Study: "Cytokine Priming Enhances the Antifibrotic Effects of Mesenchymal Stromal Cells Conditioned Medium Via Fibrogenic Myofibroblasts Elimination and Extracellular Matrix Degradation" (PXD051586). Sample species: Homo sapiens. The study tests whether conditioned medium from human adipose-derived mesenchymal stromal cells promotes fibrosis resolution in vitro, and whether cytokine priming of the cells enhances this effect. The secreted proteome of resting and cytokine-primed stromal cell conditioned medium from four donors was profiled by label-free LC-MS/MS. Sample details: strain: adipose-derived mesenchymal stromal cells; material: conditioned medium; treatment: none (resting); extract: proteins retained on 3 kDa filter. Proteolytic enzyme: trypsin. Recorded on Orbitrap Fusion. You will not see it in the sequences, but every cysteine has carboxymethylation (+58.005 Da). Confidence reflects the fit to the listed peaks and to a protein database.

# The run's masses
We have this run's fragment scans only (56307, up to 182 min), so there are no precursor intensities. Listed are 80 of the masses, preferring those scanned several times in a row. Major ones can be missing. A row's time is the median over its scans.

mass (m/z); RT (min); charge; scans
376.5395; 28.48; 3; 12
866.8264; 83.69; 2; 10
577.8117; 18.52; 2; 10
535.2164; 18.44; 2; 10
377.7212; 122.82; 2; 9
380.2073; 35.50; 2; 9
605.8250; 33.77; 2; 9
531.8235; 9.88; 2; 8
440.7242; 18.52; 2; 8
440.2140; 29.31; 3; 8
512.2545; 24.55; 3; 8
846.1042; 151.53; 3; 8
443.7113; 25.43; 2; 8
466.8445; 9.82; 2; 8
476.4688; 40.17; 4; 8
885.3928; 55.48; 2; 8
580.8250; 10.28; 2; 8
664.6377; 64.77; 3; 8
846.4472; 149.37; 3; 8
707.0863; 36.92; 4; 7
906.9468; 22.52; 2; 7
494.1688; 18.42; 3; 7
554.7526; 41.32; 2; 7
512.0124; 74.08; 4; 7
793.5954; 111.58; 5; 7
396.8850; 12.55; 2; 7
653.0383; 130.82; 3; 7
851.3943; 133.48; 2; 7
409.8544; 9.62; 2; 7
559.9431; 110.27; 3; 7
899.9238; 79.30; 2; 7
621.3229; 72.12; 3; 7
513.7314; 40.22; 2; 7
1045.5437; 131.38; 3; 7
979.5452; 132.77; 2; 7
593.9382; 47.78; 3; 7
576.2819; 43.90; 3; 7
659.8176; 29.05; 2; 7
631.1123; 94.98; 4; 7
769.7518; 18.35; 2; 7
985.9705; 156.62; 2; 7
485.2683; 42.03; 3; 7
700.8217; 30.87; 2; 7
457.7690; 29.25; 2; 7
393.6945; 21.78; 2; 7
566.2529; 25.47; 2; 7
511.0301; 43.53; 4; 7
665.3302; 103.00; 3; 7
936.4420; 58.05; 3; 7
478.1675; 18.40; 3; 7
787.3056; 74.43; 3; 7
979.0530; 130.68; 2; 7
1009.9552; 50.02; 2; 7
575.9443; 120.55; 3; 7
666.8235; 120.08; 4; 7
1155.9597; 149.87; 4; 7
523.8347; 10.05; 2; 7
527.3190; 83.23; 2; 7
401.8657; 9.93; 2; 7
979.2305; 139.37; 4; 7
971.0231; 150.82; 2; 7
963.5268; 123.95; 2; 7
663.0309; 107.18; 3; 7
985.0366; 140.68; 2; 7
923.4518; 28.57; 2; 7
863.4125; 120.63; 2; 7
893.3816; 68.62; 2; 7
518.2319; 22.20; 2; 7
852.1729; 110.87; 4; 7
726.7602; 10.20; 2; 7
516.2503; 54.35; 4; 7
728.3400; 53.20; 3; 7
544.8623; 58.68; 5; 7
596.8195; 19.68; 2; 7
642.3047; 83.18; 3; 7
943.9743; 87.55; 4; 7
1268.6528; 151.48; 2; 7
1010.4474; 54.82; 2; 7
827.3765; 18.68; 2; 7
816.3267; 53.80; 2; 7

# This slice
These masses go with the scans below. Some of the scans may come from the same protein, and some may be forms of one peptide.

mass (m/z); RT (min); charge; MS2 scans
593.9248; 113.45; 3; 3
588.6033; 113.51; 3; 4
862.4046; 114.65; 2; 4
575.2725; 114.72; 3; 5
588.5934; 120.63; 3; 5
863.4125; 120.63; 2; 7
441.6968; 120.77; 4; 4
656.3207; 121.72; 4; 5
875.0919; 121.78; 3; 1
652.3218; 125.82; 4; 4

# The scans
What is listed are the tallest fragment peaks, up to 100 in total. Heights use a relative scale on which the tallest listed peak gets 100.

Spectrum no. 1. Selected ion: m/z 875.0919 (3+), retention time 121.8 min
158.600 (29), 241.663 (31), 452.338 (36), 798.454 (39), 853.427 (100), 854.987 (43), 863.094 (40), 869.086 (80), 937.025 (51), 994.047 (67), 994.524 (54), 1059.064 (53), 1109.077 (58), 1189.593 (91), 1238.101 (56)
Annotated peaks: 798.454 -> y13++, 854.987 -> y14++ +L, 994.047 -> y16++ +DY, 1109.077 -> y18++ +TE, 1189.593 -> y19++ +C, 1238.101 -> y20++ +P, 853.427 -> parent-CH4SO+++, 869.086 -> parent-NH3+++
Ranking:
  M(ox)PCTEDYLSLILNRLCVLHEK picked at isotope +1 - tentative
  MP(ox)CTEDYLSLILNRLCVLHEK picked at isotope +1 - speculative
Same sequence; the site is what is uncertain.
Protein: Albumin (ALB, P02769, Bos taurus), a common contaminant

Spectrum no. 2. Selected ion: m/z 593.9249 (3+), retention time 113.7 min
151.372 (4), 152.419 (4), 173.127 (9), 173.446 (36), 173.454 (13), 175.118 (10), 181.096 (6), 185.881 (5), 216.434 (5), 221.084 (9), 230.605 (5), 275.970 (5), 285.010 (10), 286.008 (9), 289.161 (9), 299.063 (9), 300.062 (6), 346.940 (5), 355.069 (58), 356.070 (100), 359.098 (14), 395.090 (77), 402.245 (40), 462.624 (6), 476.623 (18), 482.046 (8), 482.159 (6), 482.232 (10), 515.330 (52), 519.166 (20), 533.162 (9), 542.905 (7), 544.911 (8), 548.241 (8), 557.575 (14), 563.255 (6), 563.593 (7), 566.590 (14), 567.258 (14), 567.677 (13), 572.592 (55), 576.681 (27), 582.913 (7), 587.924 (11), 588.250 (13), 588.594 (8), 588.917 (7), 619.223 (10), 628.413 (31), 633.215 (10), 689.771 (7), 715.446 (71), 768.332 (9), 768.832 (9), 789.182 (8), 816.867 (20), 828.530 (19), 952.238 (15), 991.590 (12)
Annotated peaks: 175.118 -> y1+ +R, 289.161 -> y2+ +N, 402.245 -> y3+ +L, 515.330 -> y4+ +I, 628.413 -> y5+ +L, 715.446 -> y6+ +S, 828.530 -> y7+ +L, 991.590 -> y8+ +Y, 768.332 -> y12++, 816.867 -> y13++ +P, 544.911 -> y13+++, 789.182 -> b6+, 952.238 -> b7+ +Y, 181.096 -> b2-CH4SO+, 572.592 -> parent-CH4SO+++, 587.924 -> parent-H2O+++, 588.250 -> parent-NH3+++, 768.832 -> y12++ isotope
Ranking:
  M(ox)PCTEDYLSLILNR with a calcium ion in place of two protons (+37.947 Da) (unlocalised) - good
Protein: Albumin (ALB, P02769, Bos taurus), a common contaminant

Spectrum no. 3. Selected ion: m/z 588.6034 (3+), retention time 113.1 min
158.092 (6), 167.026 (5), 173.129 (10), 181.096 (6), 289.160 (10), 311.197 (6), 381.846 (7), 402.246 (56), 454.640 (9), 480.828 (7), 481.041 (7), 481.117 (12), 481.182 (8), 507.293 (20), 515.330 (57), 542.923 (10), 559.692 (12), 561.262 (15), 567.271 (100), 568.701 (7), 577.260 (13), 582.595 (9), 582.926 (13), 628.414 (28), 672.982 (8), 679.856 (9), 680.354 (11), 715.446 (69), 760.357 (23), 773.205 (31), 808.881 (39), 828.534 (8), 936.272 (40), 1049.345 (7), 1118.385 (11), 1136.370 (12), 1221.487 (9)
Relative to scan 2, the neutral mass is about 15.96 Da lighter. Shared peaks include that scan's y2+, y3+, y4+, y5+, y6+ and y7+. Shifted by that mass, divided by the ion's charge: that scan's b6+ to 773.205, b7+ to 936.272, y12++ to 760.357, y13++ to 808.881.
Annotated peaks: 289.160 -> y2+ +NR, 402.246 -> y3+ +L, 515.330 -> y4+ +I, 628.414 -> y5+ +L, 715.446 -> y6+ +S, 828.534 -> y7+ +L, 679.856 -> y11++, 760.357 -> y12++ +C, 808.881 -> y13++ +P, 773.205 -> b6+, 936.272 -> b7+ +Y, 1049.345 -> b8+ +L, 158.092 -> y1-NH3+, 181.096 -> b2-CH4SO+, 1118.385 -> b9-H2O+, 567.271 -> parent-CH4SO+++, 582.595 -> parent-H2O+++, 582.926 -> parent-NH3+++, 680.354 -> y11++ isotope
Ranking:
  M(ox)PCTEDYLSLILNR, carrying a sodium ion in place of a proton (+21.982 Da) at an undetermined site - good
Protein: Albumin (ALB, P02769, Bos taurus), a common contaminant

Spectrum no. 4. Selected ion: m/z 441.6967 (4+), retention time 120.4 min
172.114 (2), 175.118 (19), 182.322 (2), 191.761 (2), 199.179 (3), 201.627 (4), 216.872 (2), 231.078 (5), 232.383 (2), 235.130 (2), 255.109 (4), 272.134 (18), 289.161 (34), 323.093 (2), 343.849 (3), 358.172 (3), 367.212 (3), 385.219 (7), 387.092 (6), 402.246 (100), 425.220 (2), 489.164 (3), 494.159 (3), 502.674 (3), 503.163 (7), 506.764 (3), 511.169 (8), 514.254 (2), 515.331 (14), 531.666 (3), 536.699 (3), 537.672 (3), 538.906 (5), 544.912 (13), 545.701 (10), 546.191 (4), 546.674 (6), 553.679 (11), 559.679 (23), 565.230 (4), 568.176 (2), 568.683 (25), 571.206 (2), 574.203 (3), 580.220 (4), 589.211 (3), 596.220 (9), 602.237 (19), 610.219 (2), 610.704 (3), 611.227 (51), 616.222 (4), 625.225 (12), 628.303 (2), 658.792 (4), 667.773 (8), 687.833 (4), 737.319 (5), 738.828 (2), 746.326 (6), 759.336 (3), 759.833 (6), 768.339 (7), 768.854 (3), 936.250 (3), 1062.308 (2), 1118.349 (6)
Against scan 2, the neutral mass is about 16.00 Da lighter. The peaks in common include that scan's y1+, y2+, y3+, y4+ and y12++. Shifted by that mass: scan 2's b7+ to 936.250.
Annotated peaks: 175.118 -> y1+ +R, 289.161 -> y2+ +N, 402.246 -> y3+ +L, 201.627 -> y3++, 515.331 -> y4+ +I, 687.833 -> y11++, 768.339 -> y12++ +C, 936.250 -> b7+, 272.134 -> y2-NH3+, 385.219 -> y3-NH3+, 628.303 -> y10-H2O++, 759.336 -> y12-H2O++, 759.833 -> y12-NH3++, 1118.349 -> b9-H2O+
Ranking:
  MPCTEDYLSLILNR plus a calcium ion in place of two protons (+37.947 Da), site not determined - good
Protein: Albumin (ALB, P02769, Bos taurus), a common contaminant

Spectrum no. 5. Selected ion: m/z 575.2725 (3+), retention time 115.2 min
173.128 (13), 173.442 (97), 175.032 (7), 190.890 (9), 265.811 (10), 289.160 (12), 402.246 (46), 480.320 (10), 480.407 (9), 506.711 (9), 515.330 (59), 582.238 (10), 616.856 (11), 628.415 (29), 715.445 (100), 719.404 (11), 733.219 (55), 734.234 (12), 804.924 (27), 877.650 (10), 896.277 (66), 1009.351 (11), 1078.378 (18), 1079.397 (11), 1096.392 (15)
Annotated peaks: 289.160 -> y2+ +NR, 402.246 -> y3+ +L, 515.330 -> y4+ +I, 628.415 -> y5+ +L, 715.445 -> y6+ +S, 733.219 -> b6+, 896.277 -> b7+ +Y, 1009.351 -> b8+ +L, 1096.392 -> b9+ +S, 1078.378 -> b9-H2O+
Ranking:
  M(ox)PCTED(-h2o)YLSLILNR - tentative
  M(ox)PCT(-h2o)EDYLSLILNR - speculative
  M(ox)PCTE(-h2o)DYLSLILNR - speculative
Same sequence; the site is what is uncertain.
Protein: Albumin (ALB, P02769, Bos taurus), a common contaminant

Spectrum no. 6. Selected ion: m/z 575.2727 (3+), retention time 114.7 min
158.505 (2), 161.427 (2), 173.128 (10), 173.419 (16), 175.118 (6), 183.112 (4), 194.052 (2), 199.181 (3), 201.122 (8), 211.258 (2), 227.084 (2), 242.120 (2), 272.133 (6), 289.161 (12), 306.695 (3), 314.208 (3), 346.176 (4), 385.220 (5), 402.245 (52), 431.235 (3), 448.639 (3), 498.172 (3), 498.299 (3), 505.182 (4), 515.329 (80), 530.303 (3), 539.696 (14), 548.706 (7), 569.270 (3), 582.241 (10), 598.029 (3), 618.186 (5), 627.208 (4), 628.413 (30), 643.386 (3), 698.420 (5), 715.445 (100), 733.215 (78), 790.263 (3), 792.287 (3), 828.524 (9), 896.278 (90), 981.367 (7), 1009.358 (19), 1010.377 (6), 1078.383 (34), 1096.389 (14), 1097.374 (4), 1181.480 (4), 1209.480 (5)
Annotated peaks: 175.118 -> y1+ +R, 289.161 -> y2+ +N, 402.245 -> y3+ +L, 515.329 -> y4+ +I, 628.413 -> y5+ +L, 715.445 -> y6+ +S, 828.524 -> y7+ +L, 733.215 -> b6+, 896.278 -> b7+ +Y, 1009.358 -> b8+ +L, 1096.389 -> b9+ +S, 1209.480 -> b10+ +L, 272.133 -> y2-NH3+, 385.220 -> y3-NH3+, 498.299 -> y4-NH3+, 698.420 -> y6-NH3+, 227.084 -> b2-H2O+, 618.186 -> b5-H2O+, 1078.383 -> b9-H2O+, 981.367 -> a8+, 1181.480 -> a10+, 569.270 -> parent-H2O+++, 173.128 -> LS-CO internal, 183.112 -> LS-H2O internal, 201.122 -> LS internal, 314.208 -> LSL internal
Ranking:
  M(ox)PCTED(-h2o)YLSLILNR - speculative
  M(ox)PCT(-h2o)EDYLSLILNR - speculative
  M(ox)PCTE(-h2o)DYLSLILNR - speculative
Same sequence; the site is what is uncertain.
Protein: Albumin (ALB, P02769, Bos taurus), a common contaminant

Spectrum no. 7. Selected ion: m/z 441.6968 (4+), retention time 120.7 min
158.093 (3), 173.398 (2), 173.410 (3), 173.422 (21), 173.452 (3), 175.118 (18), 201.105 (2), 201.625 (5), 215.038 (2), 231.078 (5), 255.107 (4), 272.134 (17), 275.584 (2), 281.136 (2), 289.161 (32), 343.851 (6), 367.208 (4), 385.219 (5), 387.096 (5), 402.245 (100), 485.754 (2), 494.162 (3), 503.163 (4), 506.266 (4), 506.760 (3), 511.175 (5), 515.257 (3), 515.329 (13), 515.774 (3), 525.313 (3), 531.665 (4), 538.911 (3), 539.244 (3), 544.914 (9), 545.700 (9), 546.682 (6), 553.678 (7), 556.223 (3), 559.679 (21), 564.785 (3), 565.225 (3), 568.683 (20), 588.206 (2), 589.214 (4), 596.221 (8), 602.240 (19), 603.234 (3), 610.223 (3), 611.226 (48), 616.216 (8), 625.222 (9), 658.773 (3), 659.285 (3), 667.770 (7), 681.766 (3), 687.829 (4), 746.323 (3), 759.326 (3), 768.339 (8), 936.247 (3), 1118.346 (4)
Same precursor as scan 4 and at about the same time. Recurring here: that scan's b7+, y1+, y2+, y3+, y3++, y4+, y11++ and y12++.
Annotated peaks: 175.118 -> y1+ +R, 289.161 -> y2+ +N, 402.245 -> y3+ +L, 201.625 -> y3++, 515.329 -> y4+ +I, 687.829 -> y11++, 768.339 -> y12++ +C, 936.247 -> b7+, 158.093 -> y1-NH3+, 272.134 -> y2-NH3+, 385.219 -> y3-NH3+, 759.326 -> y12-H2O++, 1118.346 -> b9-H2O+, 201.105 -> a2+
Ranking:
  MPCTEDYLSLILNR plus a calcium ion in place of two protons (+37.947 Da), site not determined - good
Protein: Albumin (ALB, P02769, Bos taurus), a common contaminant

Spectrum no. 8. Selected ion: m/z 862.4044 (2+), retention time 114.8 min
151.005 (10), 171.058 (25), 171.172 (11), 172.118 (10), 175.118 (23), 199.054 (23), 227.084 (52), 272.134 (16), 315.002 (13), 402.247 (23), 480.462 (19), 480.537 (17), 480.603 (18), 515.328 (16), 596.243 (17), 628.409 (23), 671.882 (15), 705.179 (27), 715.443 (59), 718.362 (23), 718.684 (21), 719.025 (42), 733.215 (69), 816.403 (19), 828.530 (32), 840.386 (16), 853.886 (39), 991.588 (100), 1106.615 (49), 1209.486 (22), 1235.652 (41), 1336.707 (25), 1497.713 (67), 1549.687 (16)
Annotated peaks: -
Ranking: unassigned

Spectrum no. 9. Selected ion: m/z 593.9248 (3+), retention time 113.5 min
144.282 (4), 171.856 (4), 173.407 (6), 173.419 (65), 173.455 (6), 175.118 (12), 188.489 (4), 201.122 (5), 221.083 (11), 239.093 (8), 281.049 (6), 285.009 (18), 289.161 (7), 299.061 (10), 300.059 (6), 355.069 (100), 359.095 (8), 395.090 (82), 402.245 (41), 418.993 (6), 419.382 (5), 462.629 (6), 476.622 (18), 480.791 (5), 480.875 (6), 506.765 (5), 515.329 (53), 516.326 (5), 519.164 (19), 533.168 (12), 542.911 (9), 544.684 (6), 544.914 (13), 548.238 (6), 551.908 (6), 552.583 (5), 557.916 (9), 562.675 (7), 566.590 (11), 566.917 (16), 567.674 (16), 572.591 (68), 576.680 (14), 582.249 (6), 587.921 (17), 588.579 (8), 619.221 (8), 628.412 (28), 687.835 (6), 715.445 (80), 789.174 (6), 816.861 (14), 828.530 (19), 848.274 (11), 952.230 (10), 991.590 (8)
The same precursor as scan 2 and at about the same time. The peaks in common include scan 2's y3+, y4+, y5+, y6+, y7+, y8+, y13++ and y13+++.
Annotated peaks: 175.118 -> y1+ +R, 289.161 -> y2+ +N, 402.245 -> y3+ +L, 515.329 -> y4+ +I, 628.412 -> y5+ +L, 715.445 -> y6+ +S, 828.530 -> y7+ +L, 991.590 -> y8+ +Y, 687.835 -> y11++ +TE(ca)D, 816.861 -> y13++ +PC, 544.914 -> y13+++, 789.174 -> b6+, 952.230 -> b7+ +Y, 572.591 -> parent-CH4SO+++, 587.921 -> parent-H2O+++
Ranking:
  M(ox)PCTEDYLSLILNR with a calcium ion in place of two protons (+37.947 Da); the site is not settled - good
Protein: Albumin (ALB, P02769, Bos taurus), a common contaminant

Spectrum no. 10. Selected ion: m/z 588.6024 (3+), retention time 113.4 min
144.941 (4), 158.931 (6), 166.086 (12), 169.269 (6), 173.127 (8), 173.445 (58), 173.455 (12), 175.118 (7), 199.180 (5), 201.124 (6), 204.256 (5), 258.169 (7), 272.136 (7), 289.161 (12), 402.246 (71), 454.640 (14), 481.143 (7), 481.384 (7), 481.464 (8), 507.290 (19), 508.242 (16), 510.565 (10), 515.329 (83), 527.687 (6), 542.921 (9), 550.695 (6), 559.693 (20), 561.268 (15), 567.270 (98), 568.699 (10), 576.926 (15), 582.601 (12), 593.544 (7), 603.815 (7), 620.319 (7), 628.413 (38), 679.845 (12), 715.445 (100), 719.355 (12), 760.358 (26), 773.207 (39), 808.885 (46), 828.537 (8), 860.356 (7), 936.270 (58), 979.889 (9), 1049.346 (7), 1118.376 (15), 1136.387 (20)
The same precursor as scan 3 and at about the same time. The peaks in common include that scan's y2+, y3+, y4+, y5+, y6+, y11++, y12++ and y13++.
Annotated peaks: 175.118 -> y1+ +R, 289.161 -> y2+ +N, 402.246 -> y3+ +L, 515.329 -> y4+ +I, 258.169 -> y4++, 628.413 -> y5+ +L, 715.445 -> y6+ +S, 679.845 -> y11++, 760.358 -> y12++ +C, 808.885 -> y13++ +P, 773.207 -> b6+, 936.270 -> b7+ +Y, 1049.346 -> b8+ +L, 1136.387 -> b9+ +S, 272.136 -> y2-NH3+, 620.319 -> y10-H2O++, 1118.376 -> b9-H2O+, 567.270 -> parent-CH4SO+++, 582.601 -> parent-H2O+++, 173.127 -> LS-CO internal, 201.124 -> LS internal
Ranking:
  M(ox)PCTEDYLSLILNR and a sodium ion in place of a proton (+21.982 Da), position not fixed by the fragments - good
  MP(ox)CTEDYLSLILNR + a sodium ion in place of a proton (+21.982 Da) (site open) - speculative
Same sequence; the site is what is uncertain.
Protein: Albumin (ALB, P02769, Bos taurus), a common contaminant

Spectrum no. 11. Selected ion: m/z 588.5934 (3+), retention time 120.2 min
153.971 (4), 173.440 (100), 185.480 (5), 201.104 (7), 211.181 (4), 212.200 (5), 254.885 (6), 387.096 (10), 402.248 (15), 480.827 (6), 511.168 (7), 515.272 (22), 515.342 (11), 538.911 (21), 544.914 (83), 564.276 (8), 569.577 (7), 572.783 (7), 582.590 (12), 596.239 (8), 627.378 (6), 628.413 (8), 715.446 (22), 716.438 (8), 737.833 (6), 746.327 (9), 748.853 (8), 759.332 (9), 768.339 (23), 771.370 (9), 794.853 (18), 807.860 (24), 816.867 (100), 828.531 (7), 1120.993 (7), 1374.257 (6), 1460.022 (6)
Compared with scan 9, the neutral mass is about 15.99 Da lighter. Recurring here: that scan's y3+, y5+, y6+, y7+, y13++ and y13+++.
Annotated peaks: 402.248 -> y3+ +LNR, 628.413 -> y5+ +LI, 715.446 -> y6+ +S, 828.531 -> y7+ +L, 572.783 -> y9++ +D(ca)Y, 768.339 -> y12++ +CTE, 816.867 -> y13++ +P, 544.914 -> y13+++, 564.276 -> y9-NH3++, 759.332 -> y12-H2O++, 807.860 -> y13-H2O++, 201.104 -> a2+, 582.590 -> parent-H2O+++
Ranking:
  MPCTEDYLSLILNR with a calcium ion in place of two protons (+37.947 Da) (unlocalised) - good
Protein: Albumin (ALB, P02769, Bos taurus), a common contaminant

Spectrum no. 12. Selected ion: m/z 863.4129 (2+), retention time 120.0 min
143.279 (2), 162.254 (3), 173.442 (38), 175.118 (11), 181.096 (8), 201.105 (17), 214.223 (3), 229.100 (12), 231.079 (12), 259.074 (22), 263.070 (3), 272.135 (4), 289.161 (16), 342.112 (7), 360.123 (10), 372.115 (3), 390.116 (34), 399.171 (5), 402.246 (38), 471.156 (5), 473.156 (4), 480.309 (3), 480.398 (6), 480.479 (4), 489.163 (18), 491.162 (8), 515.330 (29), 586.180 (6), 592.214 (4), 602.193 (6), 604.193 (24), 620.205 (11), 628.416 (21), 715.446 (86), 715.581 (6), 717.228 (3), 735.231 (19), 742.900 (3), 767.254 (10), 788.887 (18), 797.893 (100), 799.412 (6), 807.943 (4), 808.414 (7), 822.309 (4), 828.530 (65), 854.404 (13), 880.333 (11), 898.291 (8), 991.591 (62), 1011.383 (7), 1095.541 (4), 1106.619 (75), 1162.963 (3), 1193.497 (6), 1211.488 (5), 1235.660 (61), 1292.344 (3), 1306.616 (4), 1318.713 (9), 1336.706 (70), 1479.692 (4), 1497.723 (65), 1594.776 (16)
Compared with scan 4, this peptide measures about 37.95 Da lighter. Recurring here: scan 4's y1+, y2+, y3+ and y4+. Moved by the same mass: scan 4's b7+ to 898.291.
Annotated peaks: 175.118 -> y1+ +R, 289.161 -> y2+ +N, 402.246 -> y3+ +L, 515.330 -> y4+ +I, 628.416 -> y5+ +L, 715.446 -> y6+ +S, 828.530 -> y7+ +L, 991.591 -> y8+ +Y, 1106.619 -> y9+ +D, 1235.660 -> y10+ +E, 1336.706 -> y11+ +T, 1497.723 -> y12+ +C, 1594.776 -> y13+ +P, 797.893 -> y13++, 229.100 -> b2+ +MP, 390.116 -> b3+ +C, 491.162 -> b4+ +T, 620.205 -> b5+ +E, 735.231 -> b6+ +D, 898.291 -> b7+ +Y, 1011.383 -> b8+ +L, 1211.488 -> b10+ +SL, 272.135 -> y2-NH3+, 788.887 -> y13-H2O++, 473.156 -> b4-H2O+, 602.193 -> b5-H2O+, 717.228 -> b6-H2O+, 201.105 -> a2+, 854.404 -> parent-H2O++, 231.079 -> PC-CO internal, 259.074 -> PC internal, 263.070 -> CT internal, 342.112 -> PCT-H2O internal, 360.123 -> PCT internal, 489.163 -> PCTE internal, 604.193 -> PCTED internal, 767.254 -> PCTEDY internal
Ranking:
  MPCTEDYLSLILNR - firm
Protein: Albumin (ALB, P02769, Bos taurus), a common contaminant

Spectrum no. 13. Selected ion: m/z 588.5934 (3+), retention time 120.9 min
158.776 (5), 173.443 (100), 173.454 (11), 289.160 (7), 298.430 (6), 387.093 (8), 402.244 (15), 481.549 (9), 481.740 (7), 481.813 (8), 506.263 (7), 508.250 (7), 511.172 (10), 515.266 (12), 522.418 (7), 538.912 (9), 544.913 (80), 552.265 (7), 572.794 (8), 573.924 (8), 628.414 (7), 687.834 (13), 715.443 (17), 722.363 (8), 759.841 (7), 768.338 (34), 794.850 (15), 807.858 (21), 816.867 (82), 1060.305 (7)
The same precursor as scan 11. The peaks in common include that scan's y3+, y5+, y6+, y9++, y12++, y13++ and y13+++.
Annotated peaks: 289.160 -> y2+ +NR, 402.244 -> y3+ +L, 628.414 -> y5+ +LI, 715.443 -> y6+ +S, 572.794 -> y9++ +D(ca)YL, 687.834 -> y11++ +TE, 768.338 -> y12++ +C, 816.867 -> y13++ +P, 544.913 -> y13+++, 759.841 -> y12-NH3++, 807.858 -> y13-H2O++
Ranking:
  MPCTEDYLSLILNR + a calcium ion in place of two protons (+37.947 Da) (site open) - good
Protein: Albumin (ALB, P02769, Bos taurus), a common contaminant

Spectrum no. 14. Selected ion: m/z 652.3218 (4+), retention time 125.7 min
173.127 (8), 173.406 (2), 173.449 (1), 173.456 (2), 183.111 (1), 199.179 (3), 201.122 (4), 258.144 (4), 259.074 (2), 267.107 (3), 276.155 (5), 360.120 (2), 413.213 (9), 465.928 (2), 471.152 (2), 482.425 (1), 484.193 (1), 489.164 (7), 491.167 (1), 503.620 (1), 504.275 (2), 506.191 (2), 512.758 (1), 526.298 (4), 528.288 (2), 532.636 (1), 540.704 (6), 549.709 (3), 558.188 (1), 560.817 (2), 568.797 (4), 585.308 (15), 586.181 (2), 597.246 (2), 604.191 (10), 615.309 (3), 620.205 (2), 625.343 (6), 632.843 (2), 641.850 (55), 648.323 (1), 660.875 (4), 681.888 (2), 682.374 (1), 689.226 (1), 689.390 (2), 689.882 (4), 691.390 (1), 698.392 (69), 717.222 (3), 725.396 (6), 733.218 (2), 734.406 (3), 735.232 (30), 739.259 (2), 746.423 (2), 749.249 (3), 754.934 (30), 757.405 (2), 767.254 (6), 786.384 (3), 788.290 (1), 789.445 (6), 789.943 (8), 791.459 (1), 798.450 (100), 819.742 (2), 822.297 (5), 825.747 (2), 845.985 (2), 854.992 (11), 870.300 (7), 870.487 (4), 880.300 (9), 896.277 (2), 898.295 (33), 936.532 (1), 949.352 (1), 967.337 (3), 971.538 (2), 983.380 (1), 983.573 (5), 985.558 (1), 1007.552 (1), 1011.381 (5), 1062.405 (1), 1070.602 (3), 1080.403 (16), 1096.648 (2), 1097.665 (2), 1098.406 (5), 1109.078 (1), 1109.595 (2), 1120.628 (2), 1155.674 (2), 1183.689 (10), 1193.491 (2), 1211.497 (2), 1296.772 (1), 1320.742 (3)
Relative to scan 12, the neutral mass is about 880.45 Da heavier. Shared peaks include scan 12's b4+, b5+, b6+, b7+, b8+ and b10+.
Annotated peaks: 276.155 -> y2+ +EK, 413.213 -> y3+ +H, 526.298 -> y4+ +L, 786.384 -> y6+ +CV, 528.288 -> y8++ +RL, 585.308 -> y9++ +N, 641.850 -> y10++ +L, 698.392 -> y11++ +I, 465.928 -> y11+++, 754.934 -> y12++ +L, 798.450 -> y13++ +S, 532.636 -> y13+++, 854.992 -> y14++ +L, 936.532 -> y15++ +Y, 1109.078 -> y18++ +TED, 825.747 -> y20+++ +PC, 491.167 -> b4+, 620.205 -> b5+ +E, 735.232 -> b6+ +D, 898.295 -> b7+ +Y, 1011.381 -> b8+ +L, 1098.406 -> b9+ +S, 1211.497 -> b10+ +L, 258.144 -> y2-H2O+, 632.843 -> y10-H2O++, 689.390 -> y11-H2O++, 689.882 -> y11-NH3++, 746.423 -> y12-NH3++, 789.445 -> y13-H2O++, 789.943 -> y13-NH3++, 845.985 -> y14-H2O++, 717.222 -> b6-H2O+, 1080.403 -> b9-H2O+, 1193.491 -> b10-H2O+, 870.300 -> a7+, 983.380 -> a8+, 173.127 -> LS-CO internal, 183.111 -> LS-H2O internal, 201.122 -> LS internal, 259.074 -> PC internal, 267.107 -> HE internal, 360.120 -> PCT internal, 489.164 -> PCTE internal, 604.191 -> PCTED internal, 767.254 -> PCTEDY internal
Ranking:
  MPCTEDYLSLILNRLCVLHEK - firm
Protein: Albumin (ALB, P02769, Bos taurus), a common contaminant

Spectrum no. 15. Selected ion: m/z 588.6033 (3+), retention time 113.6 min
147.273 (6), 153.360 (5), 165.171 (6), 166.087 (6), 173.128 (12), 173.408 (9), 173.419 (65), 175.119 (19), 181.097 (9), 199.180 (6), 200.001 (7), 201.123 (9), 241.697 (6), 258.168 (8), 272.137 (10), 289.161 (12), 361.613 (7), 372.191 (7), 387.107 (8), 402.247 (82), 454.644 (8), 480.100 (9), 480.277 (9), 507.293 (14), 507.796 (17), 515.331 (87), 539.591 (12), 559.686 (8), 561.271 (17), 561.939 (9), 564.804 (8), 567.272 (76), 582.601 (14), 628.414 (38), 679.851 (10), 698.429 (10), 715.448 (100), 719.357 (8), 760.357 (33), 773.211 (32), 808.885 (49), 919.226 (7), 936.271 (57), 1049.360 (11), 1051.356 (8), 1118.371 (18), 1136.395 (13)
The same precursor as scan 3. A modification may sit on another residue here, which would move the fragments between the two sites. Recurring here: scan 3's y2+, y3+, y4+, y5+, y6+, y11++, y12++ and y13++.
Annotated peaks: 175.119 -> y1+ +R, 289.161 -> y2+ +N, 402.247 -> y3+ +L, 515.331 -> y4+ +I, 258.168 -> y4++, 628.414 -> y5+ +L, 715.448 -> y6+ +S, 564.804 -> y9++ +D(na)YL, 679.851 -> y11++ +TE, 760.357 -> y12++ +C, 808.885 -> y13++ +P, 539.591 -> y13+++, 773.211 -> b6+, 936.271 -> b7+ +Y, 1049.360 -> b8+ +L, 1136.395 -> b9+ +S, 272.137 -> y2-NH3+, 698.429 -> y6-NH3+, 181.097 -> b2-CH4SO+, 1118.371 -> b9-H2O+, 567.272 -> parent-CH4SO+++, 582.601 -> parent-H2O+++, 173.128 -> LS-CO internal, 201.123 -> LS internal
Ranking:
  M(ox)PCTEDYLSLILNR, carrying a sodium ion in place of a proton (+21.982 Da) at an undetermined site - good
Protein: Albumin (ALB, P02769, Bos taurus), a common contaminant

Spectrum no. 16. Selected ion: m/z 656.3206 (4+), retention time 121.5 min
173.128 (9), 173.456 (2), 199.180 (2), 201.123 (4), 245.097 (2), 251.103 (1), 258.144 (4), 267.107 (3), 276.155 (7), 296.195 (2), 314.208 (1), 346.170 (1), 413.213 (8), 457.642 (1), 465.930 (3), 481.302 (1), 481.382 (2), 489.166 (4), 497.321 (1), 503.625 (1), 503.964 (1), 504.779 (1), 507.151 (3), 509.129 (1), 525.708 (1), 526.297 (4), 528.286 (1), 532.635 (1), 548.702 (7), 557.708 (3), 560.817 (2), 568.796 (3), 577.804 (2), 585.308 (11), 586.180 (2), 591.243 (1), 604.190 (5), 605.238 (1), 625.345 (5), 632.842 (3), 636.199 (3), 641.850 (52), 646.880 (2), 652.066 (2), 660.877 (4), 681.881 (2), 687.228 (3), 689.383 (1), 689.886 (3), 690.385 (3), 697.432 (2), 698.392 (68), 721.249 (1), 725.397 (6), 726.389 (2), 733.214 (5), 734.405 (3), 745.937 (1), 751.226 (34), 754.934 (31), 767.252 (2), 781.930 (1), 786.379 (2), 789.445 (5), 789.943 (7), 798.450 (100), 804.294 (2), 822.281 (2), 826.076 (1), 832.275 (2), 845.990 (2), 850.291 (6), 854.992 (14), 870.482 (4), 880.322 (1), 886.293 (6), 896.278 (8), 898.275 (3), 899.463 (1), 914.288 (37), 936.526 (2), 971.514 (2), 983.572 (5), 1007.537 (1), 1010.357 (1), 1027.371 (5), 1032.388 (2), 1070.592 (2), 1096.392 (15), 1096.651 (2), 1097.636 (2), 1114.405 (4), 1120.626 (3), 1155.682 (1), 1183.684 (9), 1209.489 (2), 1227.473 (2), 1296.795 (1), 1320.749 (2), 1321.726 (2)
Relative to scan 14, the neutral mass is about 16.00 Da heavier. The peaks in common include scan 14's y10++, y11++, y11+++, y12++, y13++, y13+++, y14++ and y15++. Moved by the same mass: scan 14's b5+ to 636.199, b6+ to 751.226, b7+ to 914.288, b8+ to 1027.371, b9+ to 1114.405.
Annotated peaks: 276.155 -> y2+ +EK, 413.213 -> y3+ +H, 526.297 -> y4+ +L, 786.379 -> y6+ +CV, 899.463 -> y7+ +L, 528.286 -> y8++ +R, 585.308 -> y9++ +N, 641.850 -> y10++ +L, 698.392 -> y11++ +I, 465.930 -> y11+++, 754.934 -> y12++ +L, 503.625 -> y12+++, 798.450 -> y13++ +S, 532.635 -> y13+++, 854.992 -> y14++ +L, 936.526 -> y15++ +Y, 245.097 -> b2+ +M(ox)P, 636.199 -> b5+ +CTE, 751.226 -> b6+ +D, 914.288 -> b7+ +Y, 1027.371 -> b8+ +L, 1114.405 -> b9+ +S, 258.144 -> y2-H2O+, 632.842 -> y10-H2O++, 689.383 -> y11-H2O++, 789.445 -> y13-H2O++, 789.943 -> y13-NH3++, 845.990 -> y14-H2O++, 687.228 -> b6-CH4SO+, 733.214 -> b6-H2O+, 850.291 -> b7-CH4SO+, 896.278 -> b7-H2O+, 1096.392 -> b9-H2O+, 1209.489 -> b10-H2O+, 886.293 -> a7+, 652.066 -> parent-NH3++++, 173.128 -> LS-CO internal, 201.123 -> LS internal, 267.107 -> HE internal, 296.195 -> LSL-H2O internal, 314.208 -> LSL internal, 489.166 -> PCTE internal, 497.321 -> ILNR internal, 604.190 -> PCTED internal, 767.252 -> PCTEDY internal, 503.964 -> y12+++ isotope
Ranking:
  M(ox)PCTEDYLSLILNRLCVLHEK - firm
Protein: Albumin (ALB, P02769, Bos taurus), a common contaminant

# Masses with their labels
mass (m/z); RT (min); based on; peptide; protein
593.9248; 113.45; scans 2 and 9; M(ox)PCTEDYLSLILNR plus a calcium ion in place of two protons (+37.947 Da), site not determined; ALB of Bos taurus, a contaminant
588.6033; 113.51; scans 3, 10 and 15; M(ox)PCTEDYLSLILNR with a sodium ion in place of a proton (+21.982 Da); the site is not settled; ALB of Bos taurus, a contaminant
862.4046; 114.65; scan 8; unassigned; -
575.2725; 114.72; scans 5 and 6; M(ox)PCTED(-h2o)YLSLILNR (site uncertain); ALB of Bos taurus, a contaminant
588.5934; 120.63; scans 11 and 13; MPCTEDYLSLILNR with a calcium ion in place of two protons (+37.947 Da); the site is not settled; ALB of Bos taurus, a contaminant
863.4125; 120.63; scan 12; MPCTEDYLSLILNR; ALB of Bos taurus, a contaminant
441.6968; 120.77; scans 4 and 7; MPCTEDYLSLILNR and a calcium ion in place of two protons (+37.947 Da), position not fixed by the fragments; ALB of Bos taurus, a contaminant
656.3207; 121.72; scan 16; M(ox)PCTEDYLSLILNRLCVLHEK; ALB of Bos taurus, a contaminant
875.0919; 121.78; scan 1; M(ox)PCTEDYLSLILNRLCVLHEK picked at isotope +1 (site uncertain); ALB of Bos taurus, a contaminant
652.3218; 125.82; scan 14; MPCTEDYLSLILNRLCVLHEK; ALB of Bos taurus, a contaminant

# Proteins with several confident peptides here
- Scans 1, 2, 3, 4, 5, 6, 7, 9, 10, 11, 12, 13, 14, 15 and 16: 2 peptides of Albumin (ALB, P02769, Bos taurus), a common contaminant. These scans cover residues 469-489 of its 607 residues.